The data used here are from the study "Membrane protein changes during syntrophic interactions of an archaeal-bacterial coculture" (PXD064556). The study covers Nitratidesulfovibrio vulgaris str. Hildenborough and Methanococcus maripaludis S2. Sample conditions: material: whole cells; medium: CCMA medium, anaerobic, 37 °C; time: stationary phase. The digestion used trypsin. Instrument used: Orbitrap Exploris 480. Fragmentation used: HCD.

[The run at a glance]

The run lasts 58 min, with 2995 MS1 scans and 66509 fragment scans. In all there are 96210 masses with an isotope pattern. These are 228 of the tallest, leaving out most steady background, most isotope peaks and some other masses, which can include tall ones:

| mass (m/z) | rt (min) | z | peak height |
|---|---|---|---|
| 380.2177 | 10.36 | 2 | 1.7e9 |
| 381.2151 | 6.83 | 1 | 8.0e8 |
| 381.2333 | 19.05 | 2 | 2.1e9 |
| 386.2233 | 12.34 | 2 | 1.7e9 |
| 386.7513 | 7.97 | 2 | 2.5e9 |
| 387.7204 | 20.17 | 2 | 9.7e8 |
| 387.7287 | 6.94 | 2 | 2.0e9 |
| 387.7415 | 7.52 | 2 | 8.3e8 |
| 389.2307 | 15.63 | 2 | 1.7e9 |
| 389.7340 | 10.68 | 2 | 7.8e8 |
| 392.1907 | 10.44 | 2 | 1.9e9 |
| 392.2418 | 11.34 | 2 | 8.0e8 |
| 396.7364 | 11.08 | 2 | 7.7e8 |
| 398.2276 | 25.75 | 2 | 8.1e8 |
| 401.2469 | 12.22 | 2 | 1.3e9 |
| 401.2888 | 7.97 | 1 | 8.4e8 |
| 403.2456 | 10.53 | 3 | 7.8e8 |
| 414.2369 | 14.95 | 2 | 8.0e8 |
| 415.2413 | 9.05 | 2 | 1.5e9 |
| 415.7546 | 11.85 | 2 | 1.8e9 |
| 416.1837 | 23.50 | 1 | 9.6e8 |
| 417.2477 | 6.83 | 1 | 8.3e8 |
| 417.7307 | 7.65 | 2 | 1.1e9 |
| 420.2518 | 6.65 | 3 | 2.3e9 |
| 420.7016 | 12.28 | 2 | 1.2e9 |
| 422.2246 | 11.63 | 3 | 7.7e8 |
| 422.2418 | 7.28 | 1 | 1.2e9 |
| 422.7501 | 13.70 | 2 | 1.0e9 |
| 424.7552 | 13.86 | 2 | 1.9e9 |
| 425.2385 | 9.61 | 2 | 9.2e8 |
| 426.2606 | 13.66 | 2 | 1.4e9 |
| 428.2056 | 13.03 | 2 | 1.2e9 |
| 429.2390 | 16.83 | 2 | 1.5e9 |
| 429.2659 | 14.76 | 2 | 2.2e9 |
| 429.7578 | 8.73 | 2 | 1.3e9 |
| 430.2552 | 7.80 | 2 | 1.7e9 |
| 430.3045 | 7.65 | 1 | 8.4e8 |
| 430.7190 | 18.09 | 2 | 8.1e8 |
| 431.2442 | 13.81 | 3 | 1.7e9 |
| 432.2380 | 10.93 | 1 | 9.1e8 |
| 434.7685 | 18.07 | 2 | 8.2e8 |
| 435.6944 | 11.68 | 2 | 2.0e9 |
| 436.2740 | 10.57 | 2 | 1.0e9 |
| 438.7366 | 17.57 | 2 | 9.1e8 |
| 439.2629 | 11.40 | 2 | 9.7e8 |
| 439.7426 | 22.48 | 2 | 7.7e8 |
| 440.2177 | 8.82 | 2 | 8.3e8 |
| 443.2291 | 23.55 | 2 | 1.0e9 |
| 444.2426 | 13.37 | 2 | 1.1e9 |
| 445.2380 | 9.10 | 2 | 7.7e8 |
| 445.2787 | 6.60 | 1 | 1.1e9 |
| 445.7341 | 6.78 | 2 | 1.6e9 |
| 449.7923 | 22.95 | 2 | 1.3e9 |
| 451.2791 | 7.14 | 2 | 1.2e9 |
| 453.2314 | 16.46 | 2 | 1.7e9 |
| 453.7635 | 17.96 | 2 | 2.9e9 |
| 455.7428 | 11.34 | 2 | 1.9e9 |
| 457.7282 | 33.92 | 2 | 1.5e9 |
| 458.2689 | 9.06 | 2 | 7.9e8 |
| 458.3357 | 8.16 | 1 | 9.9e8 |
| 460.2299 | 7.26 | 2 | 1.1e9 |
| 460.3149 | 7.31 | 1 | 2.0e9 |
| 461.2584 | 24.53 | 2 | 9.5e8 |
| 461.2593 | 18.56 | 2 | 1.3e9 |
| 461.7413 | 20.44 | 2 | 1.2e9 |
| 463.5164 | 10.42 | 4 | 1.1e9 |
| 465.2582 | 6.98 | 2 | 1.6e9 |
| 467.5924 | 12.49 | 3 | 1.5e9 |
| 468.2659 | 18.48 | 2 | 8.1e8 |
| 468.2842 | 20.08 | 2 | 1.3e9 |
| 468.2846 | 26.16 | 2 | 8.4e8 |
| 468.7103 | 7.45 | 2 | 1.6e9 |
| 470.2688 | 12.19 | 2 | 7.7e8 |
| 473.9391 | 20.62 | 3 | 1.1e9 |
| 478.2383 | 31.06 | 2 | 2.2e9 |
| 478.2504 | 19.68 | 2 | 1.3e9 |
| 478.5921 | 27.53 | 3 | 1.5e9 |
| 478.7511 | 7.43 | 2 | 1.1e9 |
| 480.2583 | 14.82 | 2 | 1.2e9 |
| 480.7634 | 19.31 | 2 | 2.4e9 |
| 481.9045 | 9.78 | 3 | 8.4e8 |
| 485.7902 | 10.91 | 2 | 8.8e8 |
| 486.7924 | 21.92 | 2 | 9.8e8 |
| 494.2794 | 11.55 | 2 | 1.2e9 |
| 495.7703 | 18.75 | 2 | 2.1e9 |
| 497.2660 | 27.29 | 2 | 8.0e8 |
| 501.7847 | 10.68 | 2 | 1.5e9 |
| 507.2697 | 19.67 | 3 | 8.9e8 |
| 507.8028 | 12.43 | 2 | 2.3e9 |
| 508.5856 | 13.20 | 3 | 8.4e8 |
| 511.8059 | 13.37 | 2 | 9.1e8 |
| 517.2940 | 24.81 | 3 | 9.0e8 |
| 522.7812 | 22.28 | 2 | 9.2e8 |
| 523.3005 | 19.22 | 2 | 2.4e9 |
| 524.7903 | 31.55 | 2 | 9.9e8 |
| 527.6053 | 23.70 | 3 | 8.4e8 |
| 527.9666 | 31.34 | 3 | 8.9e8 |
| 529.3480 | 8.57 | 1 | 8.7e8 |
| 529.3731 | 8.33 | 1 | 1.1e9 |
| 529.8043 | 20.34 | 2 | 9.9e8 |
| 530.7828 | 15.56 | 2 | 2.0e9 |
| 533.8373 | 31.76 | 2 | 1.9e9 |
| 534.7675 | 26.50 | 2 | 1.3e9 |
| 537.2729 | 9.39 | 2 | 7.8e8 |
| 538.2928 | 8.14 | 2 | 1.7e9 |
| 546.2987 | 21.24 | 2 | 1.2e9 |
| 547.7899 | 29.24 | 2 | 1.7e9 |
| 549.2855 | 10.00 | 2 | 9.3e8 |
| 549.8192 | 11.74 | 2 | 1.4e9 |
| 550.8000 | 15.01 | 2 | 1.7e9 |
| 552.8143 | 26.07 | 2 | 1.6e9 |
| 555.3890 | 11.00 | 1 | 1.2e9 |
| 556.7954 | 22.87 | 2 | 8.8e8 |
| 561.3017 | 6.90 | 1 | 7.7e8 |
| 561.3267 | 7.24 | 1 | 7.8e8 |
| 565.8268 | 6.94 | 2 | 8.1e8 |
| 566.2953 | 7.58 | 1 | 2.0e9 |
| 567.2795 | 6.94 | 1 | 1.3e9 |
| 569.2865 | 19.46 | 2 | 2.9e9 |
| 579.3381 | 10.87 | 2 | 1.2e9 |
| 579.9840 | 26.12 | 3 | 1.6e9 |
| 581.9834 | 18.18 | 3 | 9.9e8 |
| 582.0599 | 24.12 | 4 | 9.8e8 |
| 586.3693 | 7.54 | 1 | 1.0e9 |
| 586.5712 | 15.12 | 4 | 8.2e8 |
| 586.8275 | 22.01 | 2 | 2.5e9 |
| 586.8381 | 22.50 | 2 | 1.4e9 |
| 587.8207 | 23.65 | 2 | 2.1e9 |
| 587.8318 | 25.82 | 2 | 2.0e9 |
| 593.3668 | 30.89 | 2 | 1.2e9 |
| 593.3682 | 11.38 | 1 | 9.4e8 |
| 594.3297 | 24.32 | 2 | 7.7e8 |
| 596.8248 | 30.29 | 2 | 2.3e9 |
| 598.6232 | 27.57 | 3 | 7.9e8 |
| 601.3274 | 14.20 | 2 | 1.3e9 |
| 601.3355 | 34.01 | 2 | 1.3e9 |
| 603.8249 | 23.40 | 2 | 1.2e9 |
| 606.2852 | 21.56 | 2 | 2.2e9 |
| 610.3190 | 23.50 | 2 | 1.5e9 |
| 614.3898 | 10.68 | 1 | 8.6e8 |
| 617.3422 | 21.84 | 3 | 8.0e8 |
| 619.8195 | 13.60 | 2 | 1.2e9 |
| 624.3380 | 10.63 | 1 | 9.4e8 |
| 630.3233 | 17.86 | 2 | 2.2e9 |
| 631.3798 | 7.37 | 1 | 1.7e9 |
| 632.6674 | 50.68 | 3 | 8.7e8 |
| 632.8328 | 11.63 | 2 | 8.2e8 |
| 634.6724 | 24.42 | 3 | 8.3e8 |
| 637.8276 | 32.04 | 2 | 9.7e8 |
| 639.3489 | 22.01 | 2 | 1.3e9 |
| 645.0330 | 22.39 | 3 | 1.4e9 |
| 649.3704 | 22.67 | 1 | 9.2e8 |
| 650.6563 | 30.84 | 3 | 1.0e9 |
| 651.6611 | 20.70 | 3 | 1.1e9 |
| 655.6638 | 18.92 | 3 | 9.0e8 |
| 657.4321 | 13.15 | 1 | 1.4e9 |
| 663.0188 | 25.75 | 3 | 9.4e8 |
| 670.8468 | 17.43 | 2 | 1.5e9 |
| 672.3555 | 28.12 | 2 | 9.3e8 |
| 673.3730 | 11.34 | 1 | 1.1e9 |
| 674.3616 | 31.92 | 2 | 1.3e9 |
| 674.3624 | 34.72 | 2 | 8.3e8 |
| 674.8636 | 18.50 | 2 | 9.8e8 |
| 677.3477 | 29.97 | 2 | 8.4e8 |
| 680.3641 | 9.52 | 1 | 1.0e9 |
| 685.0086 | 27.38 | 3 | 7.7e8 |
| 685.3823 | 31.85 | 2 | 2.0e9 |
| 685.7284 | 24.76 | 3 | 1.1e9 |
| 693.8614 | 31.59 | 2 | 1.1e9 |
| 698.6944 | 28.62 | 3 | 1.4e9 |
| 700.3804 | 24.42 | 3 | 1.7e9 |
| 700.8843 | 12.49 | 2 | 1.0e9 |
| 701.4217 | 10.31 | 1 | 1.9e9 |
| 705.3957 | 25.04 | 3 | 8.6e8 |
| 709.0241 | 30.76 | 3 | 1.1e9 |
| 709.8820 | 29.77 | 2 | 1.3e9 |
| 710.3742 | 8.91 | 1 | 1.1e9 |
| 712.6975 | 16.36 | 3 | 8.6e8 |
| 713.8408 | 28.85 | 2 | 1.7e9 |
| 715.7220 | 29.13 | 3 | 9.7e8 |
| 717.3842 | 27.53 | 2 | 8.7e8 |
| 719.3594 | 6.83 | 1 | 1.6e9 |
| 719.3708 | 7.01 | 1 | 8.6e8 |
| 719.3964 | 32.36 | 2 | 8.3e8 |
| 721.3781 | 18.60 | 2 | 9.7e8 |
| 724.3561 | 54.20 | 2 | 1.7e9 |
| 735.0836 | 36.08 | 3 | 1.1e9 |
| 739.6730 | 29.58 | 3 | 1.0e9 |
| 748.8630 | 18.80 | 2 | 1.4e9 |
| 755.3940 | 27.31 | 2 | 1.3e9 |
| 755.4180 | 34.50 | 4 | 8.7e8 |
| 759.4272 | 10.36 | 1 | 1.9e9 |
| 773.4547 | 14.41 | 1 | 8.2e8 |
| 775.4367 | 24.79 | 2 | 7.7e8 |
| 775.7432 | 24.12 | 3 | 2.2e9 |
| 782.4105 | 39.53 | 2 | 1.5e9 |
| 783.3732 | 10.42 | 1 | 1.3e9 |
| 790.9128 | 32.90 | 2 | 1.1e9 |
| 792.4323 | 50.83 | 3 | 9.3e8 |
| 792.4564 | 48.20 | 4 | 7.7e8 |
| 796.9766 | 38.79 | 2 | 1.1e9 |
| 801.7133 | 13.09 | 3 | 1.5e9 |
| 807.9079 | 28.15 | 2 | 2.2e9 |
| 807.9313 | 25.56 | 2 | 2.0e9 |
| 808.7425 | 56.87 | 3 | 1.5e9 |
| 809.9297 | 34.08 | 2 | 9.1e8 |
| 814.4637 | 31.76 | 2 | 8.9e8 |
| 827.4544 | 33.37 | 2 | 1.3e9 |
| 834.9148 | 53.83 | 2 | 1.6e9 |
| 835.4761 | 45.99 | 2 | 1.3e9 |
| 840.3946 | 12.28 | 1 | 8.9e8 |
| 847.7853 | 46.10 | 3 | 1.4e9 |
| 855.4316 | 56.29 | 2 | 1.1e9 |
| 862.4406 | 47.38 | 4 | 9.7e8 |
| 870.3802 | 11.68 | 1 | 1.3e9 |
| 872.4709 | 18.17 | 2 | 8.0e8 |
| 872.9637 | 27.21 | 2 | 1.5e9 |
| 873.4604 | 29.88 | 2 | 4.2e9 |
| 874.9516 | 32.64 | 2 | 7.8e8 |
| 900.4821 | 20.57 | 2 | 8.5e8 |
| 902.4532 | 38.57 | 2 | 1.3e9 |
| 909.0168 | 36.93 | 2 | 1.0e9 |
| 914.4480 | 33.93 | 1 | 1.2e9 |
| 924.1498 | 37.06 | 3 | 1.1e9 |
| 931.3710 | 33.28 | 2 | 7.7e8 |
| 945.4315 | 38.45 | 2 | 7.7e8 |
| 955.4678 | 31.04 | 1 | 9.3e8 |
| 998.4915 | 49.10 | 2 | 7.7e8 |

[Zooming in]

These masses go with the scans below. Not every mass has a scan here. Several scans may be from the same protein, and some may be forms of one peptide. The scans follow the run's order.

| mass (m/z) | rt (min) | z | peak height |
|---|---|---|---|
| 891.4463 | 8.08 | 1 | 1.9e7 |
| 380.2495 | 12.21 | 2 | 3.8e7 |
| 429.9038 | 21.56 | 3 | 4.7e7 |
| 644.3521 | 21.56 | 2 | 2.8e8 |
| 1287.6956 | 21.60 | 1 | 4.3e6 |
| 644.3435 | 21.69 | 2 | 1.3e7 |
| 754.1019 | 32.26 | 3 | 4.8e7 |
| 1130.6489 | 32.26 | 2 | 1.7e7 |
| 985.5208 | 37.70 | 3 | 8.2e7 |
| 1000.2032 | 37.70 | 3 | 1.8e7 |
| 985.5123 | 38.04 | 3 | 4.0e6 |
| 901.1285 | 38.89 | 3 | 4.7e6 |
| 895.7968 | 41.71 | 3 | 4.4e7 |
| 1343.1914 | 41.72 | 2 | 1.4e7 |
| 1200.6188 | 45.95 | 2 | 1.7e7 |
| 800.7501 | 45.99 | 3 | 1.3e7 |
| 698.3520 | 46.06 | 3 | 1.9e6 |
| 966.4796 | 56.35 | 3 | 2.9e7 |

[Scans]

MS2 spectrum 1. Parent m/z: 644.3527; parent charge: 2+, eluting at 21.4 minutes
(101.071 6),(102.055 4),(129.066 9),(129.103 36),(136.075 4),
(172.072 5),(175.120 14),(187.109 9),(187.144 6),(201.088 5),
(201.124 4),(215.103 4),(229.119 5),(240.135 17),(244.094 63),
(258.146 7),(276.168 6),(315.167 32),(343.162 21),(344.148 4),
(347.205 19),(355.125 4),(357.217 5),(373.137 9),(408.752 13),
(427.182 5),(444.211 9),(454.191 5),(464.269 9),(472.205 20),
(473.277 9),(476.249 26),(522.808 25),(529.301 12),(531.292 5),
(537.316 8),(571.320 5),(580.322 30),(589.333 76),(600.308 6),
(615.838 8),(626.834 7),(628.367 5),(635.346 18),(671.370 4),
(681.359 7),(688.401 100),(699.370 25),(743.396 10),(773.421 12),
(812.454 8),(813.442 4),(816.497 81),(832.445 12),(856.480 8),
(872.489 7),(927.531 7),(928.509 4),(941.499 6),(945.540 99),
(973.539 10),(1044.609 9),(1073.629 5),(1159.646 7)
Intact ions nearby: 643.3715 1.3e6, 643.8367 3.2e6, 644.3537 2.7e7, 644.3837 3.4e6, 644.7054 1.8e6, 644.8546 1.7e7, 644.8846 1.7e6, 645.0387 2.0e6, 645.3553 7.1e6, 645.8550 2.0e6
Labelled peaks:
688.401,y6
945.540,y8
816.497,y7
589.333,y5
244.094,b3
315.167,a4
580.322,y10++
476.249,y4
699.370,b7
522.808,y9++
343.162,b4
472.205,b5
347.205,y3
635.346,parent-H2O++
240.135,internal-EK-H2O
175.120,y1
408.752,y7++
444.211,a5
464.269,y8-H2O++
1044.609,y9
129.066,b2
473.277,y8++
187.109,internal-DV-CO
812.454,b8
615.838,y11++
258.146,internal-EK
681.359,b7-H2O
1159.646,y10
927.531,y8-H2O
101.071,a2
600.308,b6
276.168,y2
941.499,b9
454.191,b5-H2O
201.088,internal-EA
229.119,internal-VE
571.320,y5-H2O
357.217,internal-VEK
215.103,internal-DV
928.509,y8-NH3
102.055,Imm-E
344.148,internal-DVE
201.124,internal-VE-CO
671.370,y6-NH3
Ranked matches:
1) GADVEKVIEATR [99%]
Source protein: Phosphate acetyltransferase (pta, Q726S7, Nitratidesulfovibrio vulgaris)

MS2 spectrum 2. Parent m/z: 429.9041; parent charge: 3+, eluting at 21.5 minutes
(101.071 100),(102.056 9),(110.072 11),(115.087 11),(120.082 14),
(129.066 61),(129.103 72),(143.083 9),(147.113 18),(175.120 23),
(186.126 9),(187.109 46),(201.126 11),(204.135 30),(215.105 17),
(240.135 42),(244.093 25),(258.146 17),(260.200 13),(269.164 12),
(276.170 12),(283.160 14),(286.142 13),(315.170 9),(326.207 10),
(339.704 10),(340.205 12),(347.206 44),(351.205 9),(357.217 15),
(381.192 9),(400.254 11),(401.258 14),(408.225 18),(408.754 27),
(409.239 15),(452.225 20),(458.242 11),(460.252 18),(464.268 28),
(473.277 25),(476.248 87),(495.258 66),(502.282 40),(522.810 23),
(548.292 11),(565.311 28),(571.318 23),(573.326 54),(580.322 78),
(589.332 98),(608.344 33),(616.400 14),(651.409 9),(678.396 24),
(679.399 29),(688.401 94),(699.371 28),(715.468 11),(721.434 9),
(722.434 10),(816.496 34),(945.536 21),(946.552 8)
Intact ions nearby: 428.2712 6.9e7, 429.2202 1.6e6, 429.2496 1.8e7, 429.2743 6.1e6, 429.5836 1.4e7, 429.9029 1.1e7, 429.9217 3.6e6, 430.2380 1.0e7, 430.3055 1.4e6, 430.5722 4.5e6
Same neutral mass as scan 1, at another charge and at about the same time. Recurring here: that scan's y5, y6, y7, y7++, y8, y8++, y9++ and y10++.
Labelled peaks:
101.071,a2
589.332,y5
688.401,y6
476.248,y4
580.322,y10++
129.066,b2
187.109,internal-DV-CO
347.206,y3
240.135,internal-EK-H2O
816.496,y7
464.268,y8-H2O++
699.371,b7
408.754,y7++
473.277,y8++
244.093,b3
571.318,y5-H2O
522.810,y9++
175.120,y1
945.536,y8
258.146,internal-EK
215.105,internal-DV
357.217,internal-VEK
286.142,internal-ADV
276.170,y2
548.292,b11-H2O++
458.242,y4-H2O
102.056,Imm-E
Ranked matches:
1) GADVEKVIEATR [99%]
Source protein: Phosphate acetyltransferase (pta, Q726S7, Nitratidesulfovibrio vulgaris)
Likely also present: KDHALLISGFGK/3 at m/z 429.25, with y1 147.113, y2 204.135, y3 351.205, b3 381.192, y4 408.225, b4 452.225, y5 495.258, b5 565.311, y6 608.344, b6 678.396

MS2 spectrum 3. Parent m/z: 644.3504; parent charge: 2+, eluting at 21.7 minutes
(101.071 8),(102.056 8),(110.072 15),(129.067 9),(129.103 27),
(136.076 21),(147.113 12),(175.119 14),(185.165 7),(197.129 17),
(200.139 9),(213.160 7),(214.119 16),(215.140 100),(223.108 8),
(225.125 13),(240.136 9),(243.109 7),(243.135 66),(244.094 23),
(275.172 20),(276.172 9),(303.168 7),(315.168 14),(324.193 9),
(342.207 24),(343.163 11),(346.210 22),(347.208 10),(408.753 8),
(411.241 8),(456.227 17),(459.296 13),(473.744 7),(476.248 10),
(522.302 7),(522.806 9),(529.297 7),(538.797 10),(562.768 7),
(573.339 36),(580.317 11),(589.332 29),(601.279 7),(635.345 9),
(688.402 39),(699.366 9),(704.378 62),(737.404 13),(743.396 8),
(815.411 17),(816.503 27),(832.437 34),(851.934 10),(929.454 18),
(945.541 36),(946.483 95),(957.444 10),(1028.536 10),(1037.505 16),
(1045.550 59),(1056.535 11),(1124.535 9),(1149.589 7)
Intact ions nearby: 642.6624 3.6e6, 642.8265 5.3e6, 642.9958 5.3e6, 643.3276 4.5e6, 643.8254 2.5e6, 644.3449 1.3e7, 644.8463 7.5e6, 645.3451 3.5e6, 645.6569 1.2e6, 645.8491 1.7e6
Same neutral mass as scan 2, in a different charge state and at about the same time. The peaks in common include that scan's y4, y5, y6, y7, y7++, y8, y9++ and y10++.
Labelled peaks:
688.402,y6
945.541,y8
589.332,y5
816.503,y7
244.094,b3
175.119,y1
315.168,a4
580.317,y10++
343.163,b4
347.208,y3
476.248,y4
129.067,b2
635.345,parent-H2O++
276.172,y2
522.806,y9++
699.366,b7
101.071,a2
408.753,y7++
102.056,Imm-E
Ranked matches:
1) GADVEKVIEATR [99%]
Source protein: Phosphate acetyltransferase (pta, Q726S7, Nitratidesulfovibrio vulgaris)
Likely also present: EIVNQMNLAGAK/2 at m/z 644.34, with y1 147.113, b2 243.135, y3 275.172, y4 346.210, y5 459.296, y6 573.339, y7 704.378, y8 832.437, y9 946.483, y10 1045.550

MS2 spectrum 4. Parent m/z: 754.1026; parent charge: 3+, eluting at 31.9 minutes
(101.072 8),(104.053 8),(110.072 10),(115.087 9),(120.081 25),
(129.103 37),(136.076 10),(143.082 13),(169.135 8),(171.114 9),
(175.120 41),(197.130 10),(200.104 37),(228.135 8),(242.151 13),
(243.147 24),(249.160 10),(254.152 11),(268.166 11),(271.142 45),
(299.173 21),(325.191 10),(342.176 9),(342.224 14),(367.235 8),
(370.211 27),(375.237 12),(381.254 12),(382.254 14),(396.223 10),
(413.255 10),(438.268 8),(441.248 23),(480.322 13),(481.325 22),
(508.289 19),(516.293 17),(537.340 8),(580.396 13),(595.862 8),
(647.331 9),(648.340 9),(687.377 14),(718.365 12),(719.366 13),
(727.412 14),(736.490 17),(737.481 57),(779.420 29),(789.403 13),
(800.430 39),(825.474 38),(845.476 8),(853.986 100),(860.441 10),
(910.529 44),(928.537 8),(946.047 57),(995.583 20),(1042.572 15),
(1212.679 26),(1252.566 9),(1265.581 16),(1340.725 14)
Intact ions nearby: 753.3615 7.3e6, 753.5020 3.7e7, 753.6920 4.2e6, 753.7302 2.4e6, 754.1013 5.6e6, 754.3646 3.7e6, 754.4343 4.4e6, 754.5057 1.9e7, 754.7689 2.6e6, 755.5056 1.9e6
Labelled peaks:
853.986,y16++
946.047,y18++
271.142,b4
910.529,y17++
175.120,y1
800.430,y7
825.474,y15++
200.104,b3
370.211,b5
1212.679,y11
243.147,a4
441.248,b6
299.173,internal-LQG
995.583,y19++
1042.572,y9
727.412,y13++
1340.725,y12
242.151,internal-LQ
143.082,b2
375.237,y3
268.166,internal-IGP
254.152,internal-GPV
197.130,internal-PV
413.255,a6
115.087,a2
171.114,internal-AV
845.476,y16-NH3++
101.072,Imm-Q
228.135,internal-LN
367.235,internal-IGPV
169.135,internal-PV-CO
Ranked matches:
1) AAGAVAIGPVLQGLNKPVNDLSR [99%]
Source protein: Phosphate acetyltransferase (pta, Q726S7, Nitratidesulfovibrio vulgaris)
Likely also present: HSVALPDDESEAFAAAMGGVQR/3 at m/z 753.36, with b5 508.289, y5 516.293, y6 647.331, y7 718.365, y8 789.403, y9 860.441

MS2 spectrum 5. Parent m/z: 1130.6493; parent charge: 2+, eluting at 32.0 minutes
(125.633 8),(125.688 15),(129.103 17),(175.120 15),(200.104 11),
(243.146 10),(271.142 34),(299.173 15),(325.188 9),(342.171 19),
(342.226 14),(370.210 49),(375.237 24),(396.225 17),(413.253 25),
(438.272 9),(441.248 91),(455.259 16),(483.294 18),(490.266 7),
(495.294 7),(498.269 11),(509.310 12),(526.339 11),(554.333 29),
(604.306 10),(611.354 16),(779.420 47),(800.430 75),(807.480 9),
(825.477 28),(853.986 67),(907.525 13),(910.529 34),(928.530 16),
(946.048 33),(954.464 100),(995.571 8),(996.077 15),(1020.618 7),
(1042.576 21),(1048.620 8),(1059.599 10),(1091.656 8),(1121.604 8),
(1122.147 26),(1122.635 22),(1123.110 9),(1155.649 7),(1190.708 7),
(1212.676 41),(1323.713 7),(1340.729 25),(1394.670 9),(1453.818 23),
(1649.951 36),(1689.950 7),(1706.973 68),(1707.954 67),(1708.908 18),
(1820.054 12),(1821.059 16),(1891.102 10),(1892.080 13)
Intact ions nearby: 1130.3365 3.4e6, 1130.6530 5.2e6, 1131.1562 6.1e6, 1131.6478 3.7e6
Same neutral mass as scan 4, at another charge and at about the same time. Recurring here: that scan's y9, y11, y12, y15++, y16++, y17++, y18++ and y19++.
Labelled peaks:
441.248,b6
800.430,y7
1706.973,y16
853.986,y16++
370.210,b5
1212.676,y11
1649.951,y15
910.529,y17++
271.142,b4
946.048,y18++
554.333,b7
825.477,y15++
1122.147,parent-NH3++
1340.729,y12
413.253,a6
375.237,y3
1453.818,y13
1042.576,y9
611.354,b8
1821.059,y17 M+1
928.530,y8
175.120,y1
996.077,y19++ M+1
299.173,internal-LQG
1820.054,y17
526.339,a7
200.104,b3
1891.102,y18
243.146,a4
604.306,y5
807.480,b10
438.272,internal-PVLQ
995.571,y19++
1048.620,b12
490.266,y4
1689.950,y16-NH3
1323.713,y12-NH3
1155.649,y10
495.294,internal-PVLQG
Ranked matches:
1) AAGAVAIGPVLQGLNKPVNDLSR [99%]
Source protein: Phosphate acetyltransferase (pta, Q726S7, Nitratidesulfovibrio vulgaris)

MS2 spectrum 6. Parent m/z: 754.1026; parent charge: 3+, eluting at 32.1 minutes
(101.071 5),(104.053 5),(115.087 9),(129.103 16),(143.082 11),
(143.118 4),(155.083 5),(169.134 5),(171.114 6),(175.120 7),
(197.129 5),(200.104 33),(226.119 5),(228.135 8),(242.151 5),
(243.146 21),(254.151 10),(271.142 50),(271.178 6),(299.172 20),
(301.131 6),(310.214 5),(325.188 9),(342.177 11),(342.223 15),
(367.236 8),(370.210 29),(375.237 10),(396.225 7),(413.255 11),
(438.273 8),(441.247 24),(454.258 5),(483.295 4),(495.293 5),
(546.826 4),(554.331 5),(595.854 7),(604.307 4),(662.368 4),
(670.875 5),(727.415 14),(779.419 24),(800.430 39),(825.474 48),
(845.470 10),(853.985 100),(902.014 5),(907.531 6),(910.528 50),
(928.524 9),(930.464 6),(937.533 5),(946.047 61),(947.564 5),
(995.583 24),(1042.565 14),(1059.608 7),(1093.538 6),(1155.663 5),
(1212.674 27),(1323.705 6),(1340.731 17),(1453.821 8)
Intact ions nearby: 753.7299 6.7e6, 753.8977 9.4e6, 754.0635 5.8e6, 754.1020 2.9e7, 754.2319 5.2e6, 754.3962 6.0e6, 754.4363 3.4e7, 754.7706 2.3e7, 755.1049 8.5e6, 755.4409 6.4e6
Same precursor as scan 4 and at about the same time. Shared peaks include that scan's y11, y12, y13++, y15++, y16++, y17++, y18++ and y19++.
Labelled peaks:
853.985,y16++
946.047,y18++
910.528,y17++
271.142,b4
825.474,y15++
800.430,y7
200.104,b3
370.210,b5
1212.674,y11
441.247,b6
995.583,y19++
243.146,a4
299.172,internal-LQG
1340.731,y12
1042.565,y9
727.415,y13++
143.082,b2
413.255,a6
375.237,y3
254.151,internal-GPV
845.470,y16-NH3++
928.524,y8
115.087,a2
1453.821,y13
228.135,internal-LN
367.236,internal-IGPV
438.273,internal-PVLQ
1059.608,y21++
175.120,y1
171.114,internal-AV
1323.705,y12-NH3
670.875,y12++
197.129,internal-PV
169.134,internal-PV-CO
242.151,internal-LQ
495.293,internal-PVLQG
1155.663,y10
155.083,internal-GP
101.071,Imm-Q
554.331,b7
902.014,y17-NH3++
310.214,internal-PVL
937.533,y18-NH3++
143.118,internal-AV-CO
604.307,y5
Ranked matches:
1) AAGAVAIGPVLQGLNKPVNDLSR [99%]
Source protein: Phosphate acetyltransferase (pta, Q726S7, Nitratidesulfovibrio vulgaris)

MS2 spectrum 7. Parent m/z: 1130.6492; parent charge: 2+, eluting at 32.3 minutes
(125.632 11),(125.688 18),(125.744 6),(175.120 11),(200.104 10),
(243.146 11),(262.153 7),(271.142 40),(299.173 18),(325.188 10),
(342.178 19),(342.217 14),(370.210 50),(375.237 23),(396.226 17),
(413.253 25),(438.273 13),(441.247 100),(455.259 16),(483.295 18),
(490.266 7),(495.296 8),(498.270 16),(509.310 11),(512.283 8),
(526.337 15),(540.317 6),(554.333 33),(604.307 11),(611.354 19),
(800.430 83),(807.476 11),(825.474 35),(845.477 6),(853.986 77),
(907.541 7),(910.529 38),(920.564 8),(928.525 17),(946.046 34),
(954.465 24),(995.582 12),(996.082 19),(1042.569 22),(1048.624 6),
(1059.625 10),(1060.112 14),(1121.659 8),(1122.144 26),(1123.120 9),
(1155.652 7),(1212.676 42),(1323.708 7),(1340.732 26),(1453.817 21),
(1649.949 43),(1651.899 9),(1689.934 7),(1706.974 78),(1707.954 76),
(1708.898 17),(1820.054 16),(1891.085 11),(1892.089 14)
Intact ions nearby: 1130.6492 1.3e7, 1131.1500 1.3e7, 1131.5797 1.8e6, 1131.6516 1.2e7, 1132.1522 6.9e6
Same precursor as scan 5 and at about the same time. Shared peaks include that scan's y15++, y16, y16++, y17, y17++, y18, y18++ and y19++.
Labelled peaks:
441.247,b6
800.430,y7
1706.974,y16
853.986,y16++
370.210,b5
1649.949,y15
1212.676,y11
271.142,b4
910.529,y17++
825.474,y15++
946.046,y18++
554.333,b7
1340.732,y12
1122.144,parent-NH3++
413.253,a6
375.237,y3
1042.569,y9
1453.817,y13
996.082,y19++ M+1
611.354,b8
299.173,internal-LQG
928.525,y8
1820.054,y17
526.337,a7
1892.089,y18 M+1
342.217,a5
438.273,internal-PVLQ
995.582,y19++
807.476,b10
1891.085,y18
175.120,y1
604.307,y5
243.146,a4
200.104,b3
920.564,b11
495.296,internal-PVLQG
1155.652,y10
1689.934,y16-NH3
490.266,y4
1323.708,y12-NH3
262.153,y2
845.477,y16-NH3++
1048.624,b12
Ranked matches:
1) AAGAVAIGPVLQGLNKPVNDLSR [99%]
Source protein: Phosphate acetyltransferase (pta, Q726S7, Nitratidesulfovibrio vulgaris)

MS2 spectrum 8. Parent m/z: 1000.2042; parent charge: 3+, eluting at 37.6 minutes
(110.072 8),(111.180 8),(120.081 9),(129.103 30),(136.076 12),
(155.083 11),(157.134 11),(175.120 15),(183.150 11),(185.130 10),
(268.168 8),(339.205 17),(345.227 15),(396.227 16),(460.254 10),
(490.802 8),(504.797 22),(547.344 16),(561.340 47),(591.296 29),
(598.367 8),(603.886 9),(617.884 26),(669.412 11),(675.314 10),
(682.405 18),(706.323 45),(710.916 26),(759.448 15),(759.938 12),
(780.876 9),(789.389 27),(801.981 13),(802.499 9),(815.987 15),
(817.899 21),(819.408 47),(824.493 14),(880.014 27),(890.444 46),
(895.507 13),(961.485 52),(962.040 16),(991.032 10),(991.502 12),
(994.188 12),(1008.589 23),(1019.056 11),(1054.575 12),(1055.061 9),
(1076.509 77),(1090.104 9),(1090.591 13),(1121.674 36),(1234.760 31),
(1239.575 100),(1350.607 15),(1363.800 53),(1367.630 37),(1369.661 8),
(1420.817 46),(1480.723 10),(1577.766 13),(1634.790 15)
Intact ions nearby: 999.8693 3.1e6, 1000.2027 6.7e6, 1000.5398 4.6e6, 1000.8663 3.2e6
Labelled peaks:
1239.575,y11
1076.509,y10
1363.800,b12
961.485,y9
561.340,b10++
819.408,y7
1420.817,b13
890.444,y8
706.323,y6
1367.630,y12
1121.674,b10
1234.760,b11
591.296,y5
880.014,b16++
789.389,y14++
617.884,b11++
710.916,b13++
1008.589,b9
504.797,b9++
817.899,y15++
682.405,b12++
339.205,internal-PLQ
396.227,internal-GPLQ
1350.607,y12-NH3
175.120,y1
1634.790,y15
815.987,b15++
345.227,y3
759.448,b14++
1577.766,y14
895.507,b8
1054.575,b19++
136.076,Imm-Y
994.188,parent-NH3+++
155.083,internal-GP
669.412,b6
1019.056,b18++
157.134,a2
675.314,y12-H2O++
185.130,b2
1480.723,y13
460.254,y4
1090.104,b20++
780.876,y14-NH3++
268.168,internal-GPL
598.367,b5
Ranked matches:
1) IAKERAPELLLEGPLQYDAAIDMDVAR as its M+1 isotope [99%]
Source protein: Phosphate acetyltransferase (pta, Q726S7, Nitratidesulfovibrio vulgaris)

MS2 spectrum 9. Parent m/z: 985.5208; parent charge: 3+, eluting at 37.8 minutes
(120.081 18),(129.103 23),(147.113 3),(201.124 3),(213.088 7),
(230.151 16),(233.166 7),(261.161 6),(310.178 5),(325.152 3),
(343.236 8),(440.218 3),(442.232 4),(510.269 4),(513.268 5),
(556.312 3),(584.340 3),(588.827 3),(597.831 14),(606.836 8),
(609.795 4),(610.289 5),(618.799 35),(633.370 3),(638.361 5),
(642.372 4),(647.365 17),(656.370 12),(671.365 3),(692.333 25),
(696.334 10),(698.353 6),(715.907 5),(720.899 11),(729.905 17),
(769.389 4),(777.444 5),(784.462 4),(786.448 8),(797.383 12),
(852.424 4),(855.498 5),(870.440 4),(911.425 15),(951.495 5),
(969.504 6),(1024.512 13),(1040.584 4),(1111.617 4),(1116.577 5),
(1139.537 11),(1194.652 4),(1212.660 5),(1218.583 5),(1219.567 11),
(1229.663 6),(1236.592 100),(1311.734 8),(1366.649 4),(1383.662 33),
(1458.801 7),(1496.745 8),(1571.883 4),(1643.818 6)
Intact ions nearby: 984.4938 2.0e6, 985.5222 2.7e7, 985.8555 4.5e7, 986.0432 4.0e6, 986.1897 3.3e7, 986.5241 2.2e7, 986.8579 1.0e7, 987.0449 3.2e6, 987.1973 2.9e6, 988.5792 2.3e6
Labelled peaks:
1236.592,y11
618.799,y11++
1383.662,y12
692.333,y12++
129.103,y1-H2O
120.081,Imm-F
647.365,b14-H2O++
729.905,b15++
230.151,b2
911.425,y8
597.831,b13-H2O++
1024.512,y9
797.383,y7
656.370,b14++
720.899,b15-H2O++
1139.537,y10
1219.567,y11-NH3
696.334,y6
606.836,b13++
343.236,b3
1311.734,b14
786.448,b16++
1496.745,y13
233.166,internal-FI-CO
1458.801,b15
213.088,internal-PD
261.161,internal-FI
1643.818,y14
1218.583,y11-H2O
610.289,y11-NH3++
1212.660,b13
855.498,b9
310.178,y2
777.444,b16-H2O++
513.268,internal-PGSTVA
442.232,internal-PGSTV
1571.883,b16
1111.617,b12
784.462,b8
1194.652,b13-H2O
1040.584,b11
609.795,y11-H2O++
584.340,b6
147.113,y1
201.124,internal-TV
440.218,internal-PDLN
556.312,b12++
Ranked matches:
1) TKLPGSTVAGQATVFIFPDLNTGNNTYK [99%]
Source protein: Phosphate acetyltransferase (pta, Q726S7, Nitratidesulfovibrio vulgaris)

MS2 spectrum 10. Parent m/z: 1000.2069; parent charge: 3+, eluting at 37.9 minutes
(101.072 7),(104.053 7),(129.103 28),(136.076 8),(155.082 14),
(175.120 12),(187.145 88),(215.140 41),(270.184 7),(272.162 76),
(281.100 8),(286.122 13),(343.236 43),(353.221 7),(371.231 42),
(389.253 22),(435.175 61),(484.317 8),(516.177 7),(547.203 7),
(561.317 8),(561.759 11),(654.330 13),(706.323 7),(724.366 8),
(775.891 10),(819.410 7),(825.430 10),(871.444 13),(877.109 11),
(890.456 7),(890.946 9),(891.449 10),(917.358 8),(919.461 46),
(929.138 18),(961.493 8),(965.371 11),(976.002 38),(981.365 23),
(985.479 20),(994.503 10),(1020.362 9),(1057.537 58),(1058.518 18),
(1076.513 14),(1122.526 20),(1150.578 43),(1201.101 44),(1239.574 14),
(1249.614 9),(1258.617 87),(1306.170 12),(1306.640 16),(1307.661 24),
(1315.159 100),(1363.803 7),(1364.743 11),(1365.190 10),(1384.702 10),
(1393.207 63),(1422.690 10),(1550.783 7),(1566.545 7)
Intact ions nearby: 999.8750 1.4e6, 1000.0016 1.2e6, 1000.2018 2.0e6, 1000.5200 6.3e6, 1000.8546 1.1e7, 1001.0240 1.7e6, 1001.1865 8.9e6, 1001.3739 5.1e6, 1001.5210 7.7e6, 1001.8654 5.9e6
Labelled peaks:
1239.574,y11
1076.513,y10
175.120,y1
136.076,Imm-Y
706.323,y6
1363.803,b12
819.410,y7
101.072,Imm-Q
104.053,Imm-M
Ranked matches:
1) IAKERAPELLLEGPLQYDAAIDMDVAR as its M+1 isotope [85%]
Source protein: Phosphate acetyltransferase (pta, Q726S7, Nitratidesulfovibrio vulgaris)

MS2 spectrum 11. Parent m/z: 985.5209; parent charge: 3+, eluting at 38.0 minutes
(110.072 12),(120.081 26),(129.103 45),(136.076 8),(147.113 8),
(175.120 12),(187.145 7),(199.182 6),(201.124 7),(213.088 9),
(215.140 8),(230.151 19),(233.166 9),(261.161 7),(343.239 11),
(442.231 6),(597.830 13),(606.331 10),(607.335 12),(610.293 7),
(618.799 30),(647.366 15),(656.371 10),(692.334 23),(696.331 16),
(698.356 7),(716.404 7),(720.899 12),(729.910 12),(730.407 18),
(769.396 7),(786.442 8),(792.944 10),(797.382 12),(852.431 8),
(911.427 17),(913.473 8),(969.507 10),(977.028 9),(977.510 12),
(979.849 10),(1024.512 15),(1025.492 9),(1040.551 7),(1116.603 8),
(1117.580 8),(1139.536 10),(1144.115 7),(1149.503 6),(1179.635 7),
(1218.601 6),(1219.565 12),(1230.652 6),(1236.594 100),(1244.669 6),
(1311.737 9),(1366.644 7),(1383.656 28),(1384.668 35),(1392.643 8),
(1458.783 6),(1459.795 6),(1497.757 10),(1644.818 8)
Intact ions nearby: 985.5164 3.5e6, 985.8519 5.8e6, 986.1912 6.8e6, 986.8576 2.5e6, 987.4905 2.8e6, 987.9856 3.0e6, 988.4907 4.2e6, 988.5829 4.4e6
Same precursor as scan 9 and at about the same time. Recurring here: that scan's y7, y8, y9, y10, y11, y11++, y12 and y12++.
Labelled peaks:
1236.594,y11
129.103,y1-H2O
1384.668,y12 M+1
618.799,y11++
1383.656,y12
120.081,Imm-F
692.334,y12++
230.151,b2
730.407,b15++ M+1
911.427,y8
696.331,y6
647.366,b14-H2O++
1024.512,y9
597.830,b13-H2O++
797.382,y7
729.910,b15++
1219.565,y11-NH3
720.899,b15-H2O++
343.239,b3
656.371,b14++
1139.536,y10
979.849,parent-NH3+++
1311.737,b14
213.088,internal-PD
233.166,internal-FI-CO
913.473,y16-H2O++
136.076,Imm-Y
786.442,b16++
147.113,y1
261.161,internal-FI
1366.644,y12-NH3
610.293,y11-NH3++
201.124,internal-TV
442.231,internal-PGSTV
Ranked matches:
1) TKLPGSTVAGQATVFIFPDLNTGNNTYK [90%]
Source protein: Phosphate acetyltransferase (pta, Q726S7, Nitratidesulfovibrio vulgaris)

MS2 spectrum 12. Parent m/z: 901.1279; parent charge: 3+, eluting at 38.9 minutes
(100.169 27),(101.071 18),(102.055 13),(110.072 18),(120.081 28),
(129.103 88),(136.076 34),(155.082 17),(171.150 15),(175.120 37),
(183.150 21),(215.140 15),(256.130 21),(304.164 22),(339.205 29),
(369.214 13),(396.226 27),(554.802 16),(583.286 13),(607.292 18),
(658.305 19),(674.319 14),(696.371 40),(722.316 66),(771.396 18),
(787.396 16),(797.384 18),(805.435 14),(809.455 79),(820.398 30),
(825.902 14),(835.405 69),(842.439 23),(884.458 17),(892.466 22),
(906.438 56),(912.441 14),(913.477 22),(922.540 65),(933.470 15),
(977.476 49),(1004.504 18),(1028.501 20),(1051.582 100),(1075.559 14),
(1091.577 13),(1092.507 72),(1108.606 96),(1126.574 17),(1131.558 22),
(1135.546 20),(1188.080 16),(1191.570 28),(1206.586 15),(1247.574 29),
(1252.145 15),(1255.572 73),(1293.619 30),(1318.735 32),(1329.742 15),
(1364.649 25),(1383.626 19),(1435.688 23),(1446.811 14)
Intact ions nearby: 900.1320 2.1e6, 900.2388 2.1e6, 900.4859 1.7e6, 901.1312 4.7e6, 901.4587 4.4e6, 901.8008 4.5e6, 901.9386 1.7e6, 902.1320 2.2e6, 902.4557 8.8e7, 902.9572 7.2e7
Labelled peaks:
1051.582,b9
1108.606,b10
809.455,b7
1255.572,y11
1092.507,y10
835.405,y7
722.316,y6
922.540,b8
906.438,y8
977.476,y9
696.371,b6
175.120,y1
136.076,Imm-Y
1318.735,b12
339.205,internal-PLQ
1191.570,y11-CH4SO
396.226,b7-H2O++
842.439,y8-CH4SO
913.477,y9-CH4SO
1028.501,y10-CH4SO
1383.626,y12
101.071,Imm-Q
607.292,y5
797.384,y14++
155.082,internal-GP
554.802,b10++
805.435,b14++
825.902,y15++
1446.811,b13
102.055,a1
583.286,b5
1091.577,b10-NH3
Ranked matches:
1) ERAPELLLEGPLQYDAAIDM[+15.9949]DVAR [99%]
Source protein: Phosphate acetyltransferase (pta, Q726S7, Nitratidesulfovibrio vulgaris)

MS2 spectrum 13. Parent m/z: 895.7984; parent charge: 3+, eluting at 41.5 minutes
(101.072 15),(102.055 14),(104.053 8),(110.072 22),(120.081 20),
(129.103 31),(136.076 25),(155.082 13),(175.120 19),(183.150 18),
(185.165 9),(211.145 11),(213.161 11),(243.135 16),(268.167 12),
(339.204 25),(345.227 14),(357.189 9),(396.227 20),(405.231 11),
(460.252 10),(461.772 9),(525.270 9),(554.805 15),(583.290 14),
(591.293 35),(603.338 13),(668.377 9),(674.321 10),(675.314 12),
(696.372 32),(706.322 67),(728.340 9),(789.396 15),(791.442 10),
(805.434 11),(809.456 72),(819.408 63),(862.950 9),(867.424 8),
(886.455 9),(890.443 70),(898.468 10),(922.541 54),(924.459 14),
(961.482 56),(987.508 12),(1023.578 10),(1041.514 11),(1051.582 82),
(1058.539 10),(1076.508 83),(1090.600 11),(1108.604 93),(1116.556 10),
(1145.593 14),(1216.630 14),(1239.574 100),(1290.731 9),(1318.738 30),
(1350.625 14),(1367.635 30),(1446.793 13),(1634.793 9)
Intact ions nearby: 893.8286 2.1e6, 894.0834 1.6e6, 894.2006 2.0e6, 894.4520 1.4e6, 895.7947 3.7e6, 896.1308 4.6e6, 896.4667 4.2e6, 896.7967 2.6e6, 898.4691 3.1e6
Compared with scan 12, this peptide measures about 15.99 Da lighter. Recurring here: that scan's b8, b9, b10, b10++, b12, b13, b14++ and y1. Shifted by that mass: that scan's y5 to 591.293, y6 to 706.322, y7 to 819.408, y8 to 890.443, y9 to 961.482.
Labelled peaks:
1239.574,y11
1108.604,b10
1076.508,y10
1051.582,b9
809.456,b7
890.443,y8
706.322,y6
819.408,y7
961.482,y9
922.541,b8
591.293,y5
696.372,b6
1318.738,b12
1367.635,y12
136.076,Imm-Y
339.204,internal-PLQ
396.227,b7-H2O++
175.120,y1
183.150,internal-PL-CO
243.135,internal-EL
789.396,y14++
554.805,b10++
101.072,Imm-Q
345.227,y3
102.055,a1
583.290,b5
155.082,internal-GP
603.338,b11++
1446.793,b13
268.167,internal-GPL
675.314,y12-H2O++
1090.600,b10-H2O
805.434,b14++
211.145,internal-PL
405.231,b7++
791.442,b7-H2O
898.468,b16++
460.252,y4
1116.556,y20++
1634.793,y15
862.950,b15++
668.377,a6
357.189,b3
461.772,b8++
104.053,Imm-M
Ranked matches:
1) ERAPELLLEGPLQYDAAIDMDVAR [99%]
Source protein: Phosphate acetyltransferase (pta, Q726S7, Nitratidesulfovibrio vulgaris)

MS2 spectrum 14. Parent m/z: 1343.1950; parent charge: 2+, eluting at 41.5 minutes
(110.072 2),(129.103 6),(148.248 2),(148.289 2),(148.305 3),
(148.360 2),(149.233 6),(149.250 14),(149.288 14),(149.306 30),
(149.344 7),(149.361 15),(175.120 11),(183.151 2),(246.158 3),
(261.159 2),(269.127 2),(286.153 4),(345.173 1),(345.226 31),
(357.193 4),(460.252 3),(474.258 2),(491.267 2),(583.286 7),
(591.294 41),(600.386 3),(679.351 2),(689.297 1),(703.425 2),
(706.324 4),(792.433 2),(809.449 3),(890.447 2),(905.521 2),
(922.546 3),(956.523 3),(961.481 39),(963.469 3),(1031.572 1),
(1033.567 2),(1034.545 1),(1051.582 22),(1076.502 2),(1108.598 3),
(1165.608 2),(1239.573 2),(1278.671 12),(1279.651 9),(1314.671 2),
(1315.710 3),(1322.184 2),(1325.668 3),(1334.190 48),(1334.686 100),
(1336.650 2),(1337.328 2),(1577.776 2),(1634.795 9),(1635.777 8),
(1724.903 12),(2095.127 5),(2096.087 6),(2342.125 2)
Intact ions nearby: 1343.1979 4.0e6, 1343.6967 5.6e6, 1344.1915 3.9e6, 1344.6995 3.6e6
The same neutral mass as scan 13, at another charge and at about the same time. The peaks in common include that scan's y4, y5, y6, y8, y9, y10, y11 and y15.
Labelled peaks:
1334.686,parent-NH3++
1334.190,parent-H2O++
591.294,y5
961.481,y9
345.226,y3
1051.582,b9
1278.671,y23++
1724.903,b15
175.120,y1
1634.795,y15
583.286,b5
357.193,b3
706.324,y6
286.153,b2
809.449,b7
460.252,y4
246.158,y2
922.546,b8
1108.598,b10
1239.573,y11
269.127,b2-NH3
1033.567,b9-H2O
1076.502,y10
1577.776,y14
792.433,b7-NH3
890.447,y8
679.351,b6-NH3
905.521,b8-NH3
1034.545,b9-NH3
689.297,y6-NH3
Ranked matches:
1) ERAPELLLEGPLQYDAAIDMDVAR [99%]
Source protein: Phosphate acetyltransferase (pta, Q726S7, Nitratidesulfovibrio vulgaris)

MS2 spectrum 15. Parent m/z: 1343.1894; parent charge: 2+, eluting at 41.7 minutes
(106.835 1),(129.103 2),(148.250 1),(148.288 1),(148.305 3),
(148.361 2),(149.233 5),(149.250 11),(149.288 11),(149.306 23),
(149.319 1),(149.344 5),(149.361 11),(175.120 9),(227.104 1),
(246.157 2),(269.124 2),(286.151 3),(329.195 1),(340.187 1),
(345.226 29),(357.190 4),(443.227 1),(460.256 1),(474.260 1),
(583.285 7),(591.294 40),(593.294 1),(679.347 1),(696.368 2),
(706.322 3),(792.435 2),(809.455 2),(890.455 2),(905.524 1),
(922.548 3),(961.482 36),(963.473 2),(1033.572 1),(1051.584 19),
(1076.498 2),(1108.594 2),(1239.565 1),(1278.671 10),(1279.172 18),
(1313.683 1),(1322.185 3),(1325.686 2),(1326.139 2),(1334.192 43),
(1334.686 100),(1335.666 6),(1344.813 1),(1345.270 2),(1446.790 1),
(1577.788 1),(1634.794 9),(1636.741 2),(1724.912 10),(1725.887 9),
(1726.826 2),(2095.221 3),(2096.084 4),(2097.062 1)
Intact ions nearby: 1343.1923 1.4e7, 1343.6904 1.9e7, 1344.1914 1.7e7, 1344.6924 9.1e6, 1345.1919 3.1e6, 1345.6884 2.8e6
The same neutral mass as scan 13, in a different charge state and at about the same time. Shared peaks include that scan's y4, y5, y6, y8, y9, y10, y11 and y15.
Labelled peaks:
1334.686,parent-NH3++
1334.192,parent-H2O++
591.294,y5
961.482,y9
345.226,y3
1051.584,b9
1279.172,y23++ M+1
1724.912,b15
1278.671,y23++
175.120,y1
1634.794,y15
583.285,b5
357.190,b3
286.151,b2
706.322,y6
922.548,b8
269.124,b2-NH3
246.157,y2
1108.594,b10
809.455,b7
792.435,b7-NH3
1076.498,y10
890.455,y8
696.368,b6
460.256,y4
1239.565,y11
679.347,b6-NH3
1577.788,y14
443.227,y4-NH3
329.195,a3
227.104,internal-PE
1446.790,b13
340.187,internal-PEL
905.524,b8-NH3
1033.572,b9-H2O
Ranked matches:
1) ERAPELLLEGPLQYDAAIDMDVAR [99%]
Source protein: Phosphate acetyltransferase (pta, Q726S7, Nitratidesulfovibrio vulgaris)

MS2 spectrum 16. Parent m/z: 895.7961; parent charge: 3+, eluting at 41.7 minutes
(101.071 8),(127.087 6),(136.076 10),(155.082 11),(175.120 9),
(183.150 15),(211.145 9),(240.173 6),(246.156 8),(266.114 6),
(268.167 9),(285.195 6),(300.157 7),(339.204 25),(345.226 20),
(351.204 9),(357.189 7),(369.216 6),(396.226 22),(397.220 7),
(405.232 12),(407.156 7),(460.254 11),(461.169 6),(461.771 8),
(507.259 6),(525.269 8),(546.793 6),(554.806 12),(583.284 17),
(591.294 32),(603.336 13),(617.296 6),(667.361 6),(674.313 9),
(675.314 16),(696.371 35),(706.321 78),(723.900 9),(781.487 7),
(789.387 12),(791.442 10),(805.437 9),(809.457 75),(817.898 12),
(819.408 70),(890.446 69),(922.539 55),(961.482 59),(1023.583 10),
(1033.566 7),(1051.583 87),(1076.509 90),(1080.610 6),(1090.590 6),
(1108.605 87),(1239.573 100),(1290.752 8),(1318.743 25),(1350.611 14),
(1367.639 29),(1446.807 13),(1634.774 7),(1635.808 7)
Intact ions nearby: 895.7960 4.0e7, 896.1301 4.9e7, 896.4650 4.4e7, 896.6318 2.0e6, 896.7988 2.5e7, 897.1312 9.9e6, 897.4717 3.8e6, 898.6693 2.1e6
The same neutral mass as scan 15, in a different charge state and at about the same time. The peaks in common include that scan's y3, y4, y5, y6, y8, y9, y10 and y11.
Labelled peaks:
1239.573,y11
1076.509,y10
1051.583,b9
1108.605,b10
706.321,y6
809.457,b7
819.408,y7
890.446,y8
961.482,y9
922.539,b8
696.371,b6
591.294,y5
1367.639,y12
1318.743,b12
339.204,internal-PLQ
396.226,b7-H2O++
345.226,y3
583.284,b5
675.314,y12-H2O++
183.150,internal-PL-CO
1350.611,y12-NH3
603.336,b11++
1446.807,b13
405.232,b7++
789.387,y14++
817.898,y15++
554.806,b10++
460.254,y4
155.082,internal-GP
791.442,b7-H2O
1023.583,a9
136.076,Imm-Y
723.900,b13++
268.167,internal-GPL
175.120,y1
211.145,internal-PL
805.437,b14++
246.156,y2
1290.752,a12
101.071,Imm-Q
461.771,b8++
1033.566,b9-H2O
357.189,b3
407.156,internal-QYD
300.157,internal-LEG
1090.590,b10-H2O
461.169,internal-DMDV
617.296,internal-PLQYD
127.087,internal-GP-CO
1080.610,a10
Ranked matches:
1) ERAPELLLEGPLQYDAAIDMDVAR [99%]
Source protein: Phosphate acetyltransferase (pta, Q726S7, Nitratidesulfovibrio vulgaris)

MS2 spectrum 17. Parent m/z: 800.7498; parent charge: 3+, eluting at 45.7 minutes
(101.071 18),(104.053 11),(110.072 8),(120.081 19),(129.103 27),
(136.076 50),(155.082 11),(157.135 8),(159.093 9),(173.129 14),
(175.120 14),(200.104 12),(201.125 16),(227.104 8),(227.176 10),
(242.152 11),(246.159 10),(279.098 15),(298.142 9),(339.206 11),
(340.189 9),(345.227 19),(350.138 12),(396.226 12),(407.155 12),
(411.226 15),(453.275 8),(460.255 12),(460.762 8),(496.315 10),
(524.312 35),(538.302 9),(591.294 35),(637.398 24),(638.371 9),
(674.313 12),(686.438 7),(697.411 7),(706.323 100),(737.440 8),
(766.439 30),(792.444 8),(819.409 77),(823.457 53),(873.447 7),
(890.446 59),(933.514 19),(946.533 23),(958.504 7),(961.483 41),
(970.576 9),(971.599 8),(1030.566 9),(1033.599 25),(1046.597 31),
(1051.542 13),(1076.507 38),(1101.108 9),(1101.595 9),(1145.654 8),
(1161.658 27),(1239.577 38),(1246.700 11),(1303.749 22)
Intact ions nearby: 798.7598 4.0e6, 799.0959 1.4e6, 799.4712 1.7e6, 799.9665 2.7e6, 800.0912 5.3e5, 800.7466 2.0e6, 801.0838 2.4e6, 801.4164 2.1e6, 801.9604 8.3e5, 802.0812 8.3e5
Compared with scan 15, this peptide measures about 285.14 Da lighter. Recurring here: scan 15's y3, y4, y5, y6, y8, y9, y10 and y11. Moved by the same mass: that scan's b5 to 298.142 (b3 here), b6 to 411.226 (b4 here), b7 to 524.312 (b5 here), b8 to 637.398 (b6 here), b9 to 766.439 (b7 here).
Labelled peaks:
706.323,y6
819.409,y7
890.446,y8
823.457,b8
136.076,Imm-Y
961.483,y9
1239.577,y11
1076.507,y10
524.312,b5
591.294,y5
766.439,b7
1161.658,b11
1033.599,b10
637.398,b6
345.227,y3
101.071,Imm-Q
279.098,internal-YD
411.226,b4
175.120,y1
407.155,internal-QYD
350.138,internal-YDA
460.255,y4
396.226,internal-GPLQ
339.206,internal-PLQ
155.082,internal-GP
104.053,Imm-M
242.152,internal-LQ
496.315,a5
227.176,internal-LL
246.159,y2
340.189,internal-PEL
298.142,b3
453.275,internal-PELL
227.104,internal-PE
Ranked matches:
1) APELLLEGPLQYDAAIDMDVAR [99%]
Source protein: Phosphate acetyltransferase (pta, Q726S7, Nitratidesulfovibrio vulgaris)

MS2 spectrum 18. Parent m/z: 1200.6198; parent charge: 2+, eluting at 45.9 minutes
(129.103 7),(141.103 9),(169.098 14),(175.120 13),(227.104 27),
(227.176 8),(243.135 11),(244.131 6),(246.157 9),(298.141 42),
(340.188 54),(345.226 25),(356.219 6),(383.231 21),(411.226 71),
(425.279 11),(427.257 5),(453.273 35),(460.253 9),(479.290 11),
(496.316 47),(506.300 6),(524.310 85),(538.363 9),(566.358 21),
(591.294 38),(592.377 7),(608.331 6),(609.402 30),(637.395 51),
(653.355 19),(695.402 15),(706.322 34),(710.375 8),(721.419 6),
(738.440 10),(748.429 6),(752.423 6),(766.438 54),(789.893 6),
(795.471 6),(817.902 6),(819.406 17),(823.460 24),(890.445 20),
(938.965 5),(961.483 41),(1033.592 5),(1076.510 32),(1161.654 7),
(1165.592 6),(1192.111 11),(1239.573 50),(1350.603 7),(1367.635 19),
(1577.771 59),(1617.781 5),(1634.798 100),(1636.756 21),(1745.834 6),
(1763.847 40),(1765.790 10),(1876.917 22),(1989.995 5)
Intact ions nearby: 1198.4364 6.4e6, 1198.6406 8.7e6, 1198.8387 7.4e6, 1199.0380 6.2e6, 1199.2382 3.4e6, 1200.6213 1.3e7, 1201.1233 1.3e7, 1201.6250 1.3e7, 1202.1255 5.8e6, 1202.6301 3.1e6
Same neutral mass as scan 17, at another charge and at about the same time. Recurring here: that scan's y4, y5, y6, y7, y8, y9, y10 and y11.
Labelled peaks:
1634.798,y15
524.310,b5
411.226,b4
1577.771,y14
340.188,internal-PEL
766.438,b7
637.395,b6
1239.573,y11
496.316,a5
298.141,b3
961.483,y9
1763.847,y16
591.294,y5
453.273,internal-PELL
706.322,y6
1076.510,y10
609.402,a6
227.104,internal-PE
345.226,y3
823.460,b8
1876.917,y17
383.231,a4
566.358,internal-PELLL
890.445,y8
1367.635,y12
819.406,y7
695.402,internal-PELLLE
169.098,b2
175.120,y1
1192.111,parent-NH3++
243.135,internal-EL
738.440,a7
246.157,y2
141.103,a2
460.253,y4
227.176,internal-LL
1161.654,b11
1350.603,y12-NH3
748.429,b7-H2O
356.219,internal-ELL
506.300,b5-H2O
1745.834,y16-H2O
817.902,y15++
938.965,y17++
1033.592,b10
1989.995,y18
Ranked matches:
1) APELLLEGPLQYDAAIDMDVAR [99%]
Source protein: Phosphate acetyltransferase (pta, Q726S7, Nitratidesulfovibrio vulgaris)

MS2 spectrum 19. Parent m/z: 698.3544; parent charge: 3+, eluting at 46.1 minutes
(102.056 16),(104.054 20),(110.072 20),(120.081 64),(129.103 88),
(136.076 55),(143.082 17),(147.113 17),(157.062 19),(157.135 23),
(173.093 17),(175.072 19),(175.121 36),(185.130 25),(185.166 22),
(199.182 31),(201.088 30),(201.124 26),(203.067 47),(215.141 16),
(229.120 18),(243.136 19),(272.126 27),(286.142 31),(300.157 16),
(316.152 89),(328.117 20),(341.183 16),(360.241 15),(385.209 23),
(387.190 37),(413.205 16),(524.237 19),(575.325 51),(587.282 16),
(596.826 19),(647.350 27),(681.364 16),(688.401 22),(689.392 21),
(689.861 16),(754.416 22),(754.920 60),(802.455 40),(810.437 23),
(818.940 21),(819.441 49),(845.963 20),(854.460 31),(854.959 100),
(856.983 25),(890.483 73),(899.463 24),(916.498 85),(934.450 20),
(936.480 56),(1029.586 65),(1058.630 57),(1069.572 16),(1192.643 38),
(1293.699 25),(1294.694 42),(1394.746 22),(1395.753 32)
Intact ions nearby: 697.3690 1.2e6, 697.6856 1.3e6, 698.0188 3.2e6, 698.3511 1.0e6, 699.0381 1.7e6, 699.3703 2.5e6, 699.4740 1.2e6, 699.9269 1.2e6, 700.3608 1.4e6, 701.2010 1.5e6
Labelled peaks: no ion series assigned
Ranked matches: unknown

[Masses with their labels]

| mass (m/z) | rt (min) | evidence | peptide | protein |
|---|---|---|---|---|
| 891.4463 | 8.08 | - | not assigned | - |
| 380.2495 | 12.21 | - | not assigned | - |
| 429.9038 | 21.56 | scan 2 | GADVEKVIEATR | pta |
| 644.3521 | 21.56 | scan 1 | GADVEKVIEATR | pta |
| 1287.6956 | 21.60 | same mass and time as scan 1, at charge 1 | GADVEKVIEATR | pta |
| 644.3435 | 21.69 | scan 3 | GADVEKVIEATR | pta |
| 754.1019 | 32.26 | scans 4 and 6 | AAGAVAIGPVLQGLNKPVNDLSR | pta |
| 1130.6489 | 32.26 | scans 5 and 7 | AAGAVAIGPVLQGLNKPVNDLSR | pta |
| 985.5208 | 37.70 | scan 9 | TKLPGSTVAGQATVFIFPDLNTGNNTYK | pta |
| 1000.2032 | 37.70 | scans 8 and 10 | IAKERAPELLLEGPLQYDAAIDMDVAR as its M+1 isotope | pta |
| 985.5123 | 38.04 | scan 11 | TKLPGSTVAGQATVFIFPDLNTGNNTYK | pta |
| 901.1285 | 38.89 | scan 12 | ERAPELLLEGPLQYDAAIDM[+15.9949]DVAR | pta |
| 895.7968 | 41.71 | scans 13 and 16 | ERAPELLLEGPLQYDAAIDMDVAR | pta |
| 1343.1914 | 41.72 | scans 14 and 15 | ERAPELLLEGPLQYDAAIDMDVAR | pta |
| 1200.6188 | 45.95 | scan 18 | APELLLEGPLQYDAAIDMDVAR | pta |
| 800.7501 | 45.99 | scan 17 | APELLLEGPLQYDAAIDMDVAR | pta |
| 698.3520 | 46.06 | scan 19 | not assigned | - |
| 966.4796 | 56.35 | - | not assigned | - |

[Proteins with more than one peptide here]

- Scans 1, 2, 3, 4, 5, 6, 7, 8, 9, 10, 11, 12, 13, 14, 15, 16, 17 and 18: 6 peptides of Phosphate acetyltransferase (pta, Q726S7, Nitratidesulfovibrio vulgaris). These scans cover residues 586-652 and 657-679 of its 704 residues.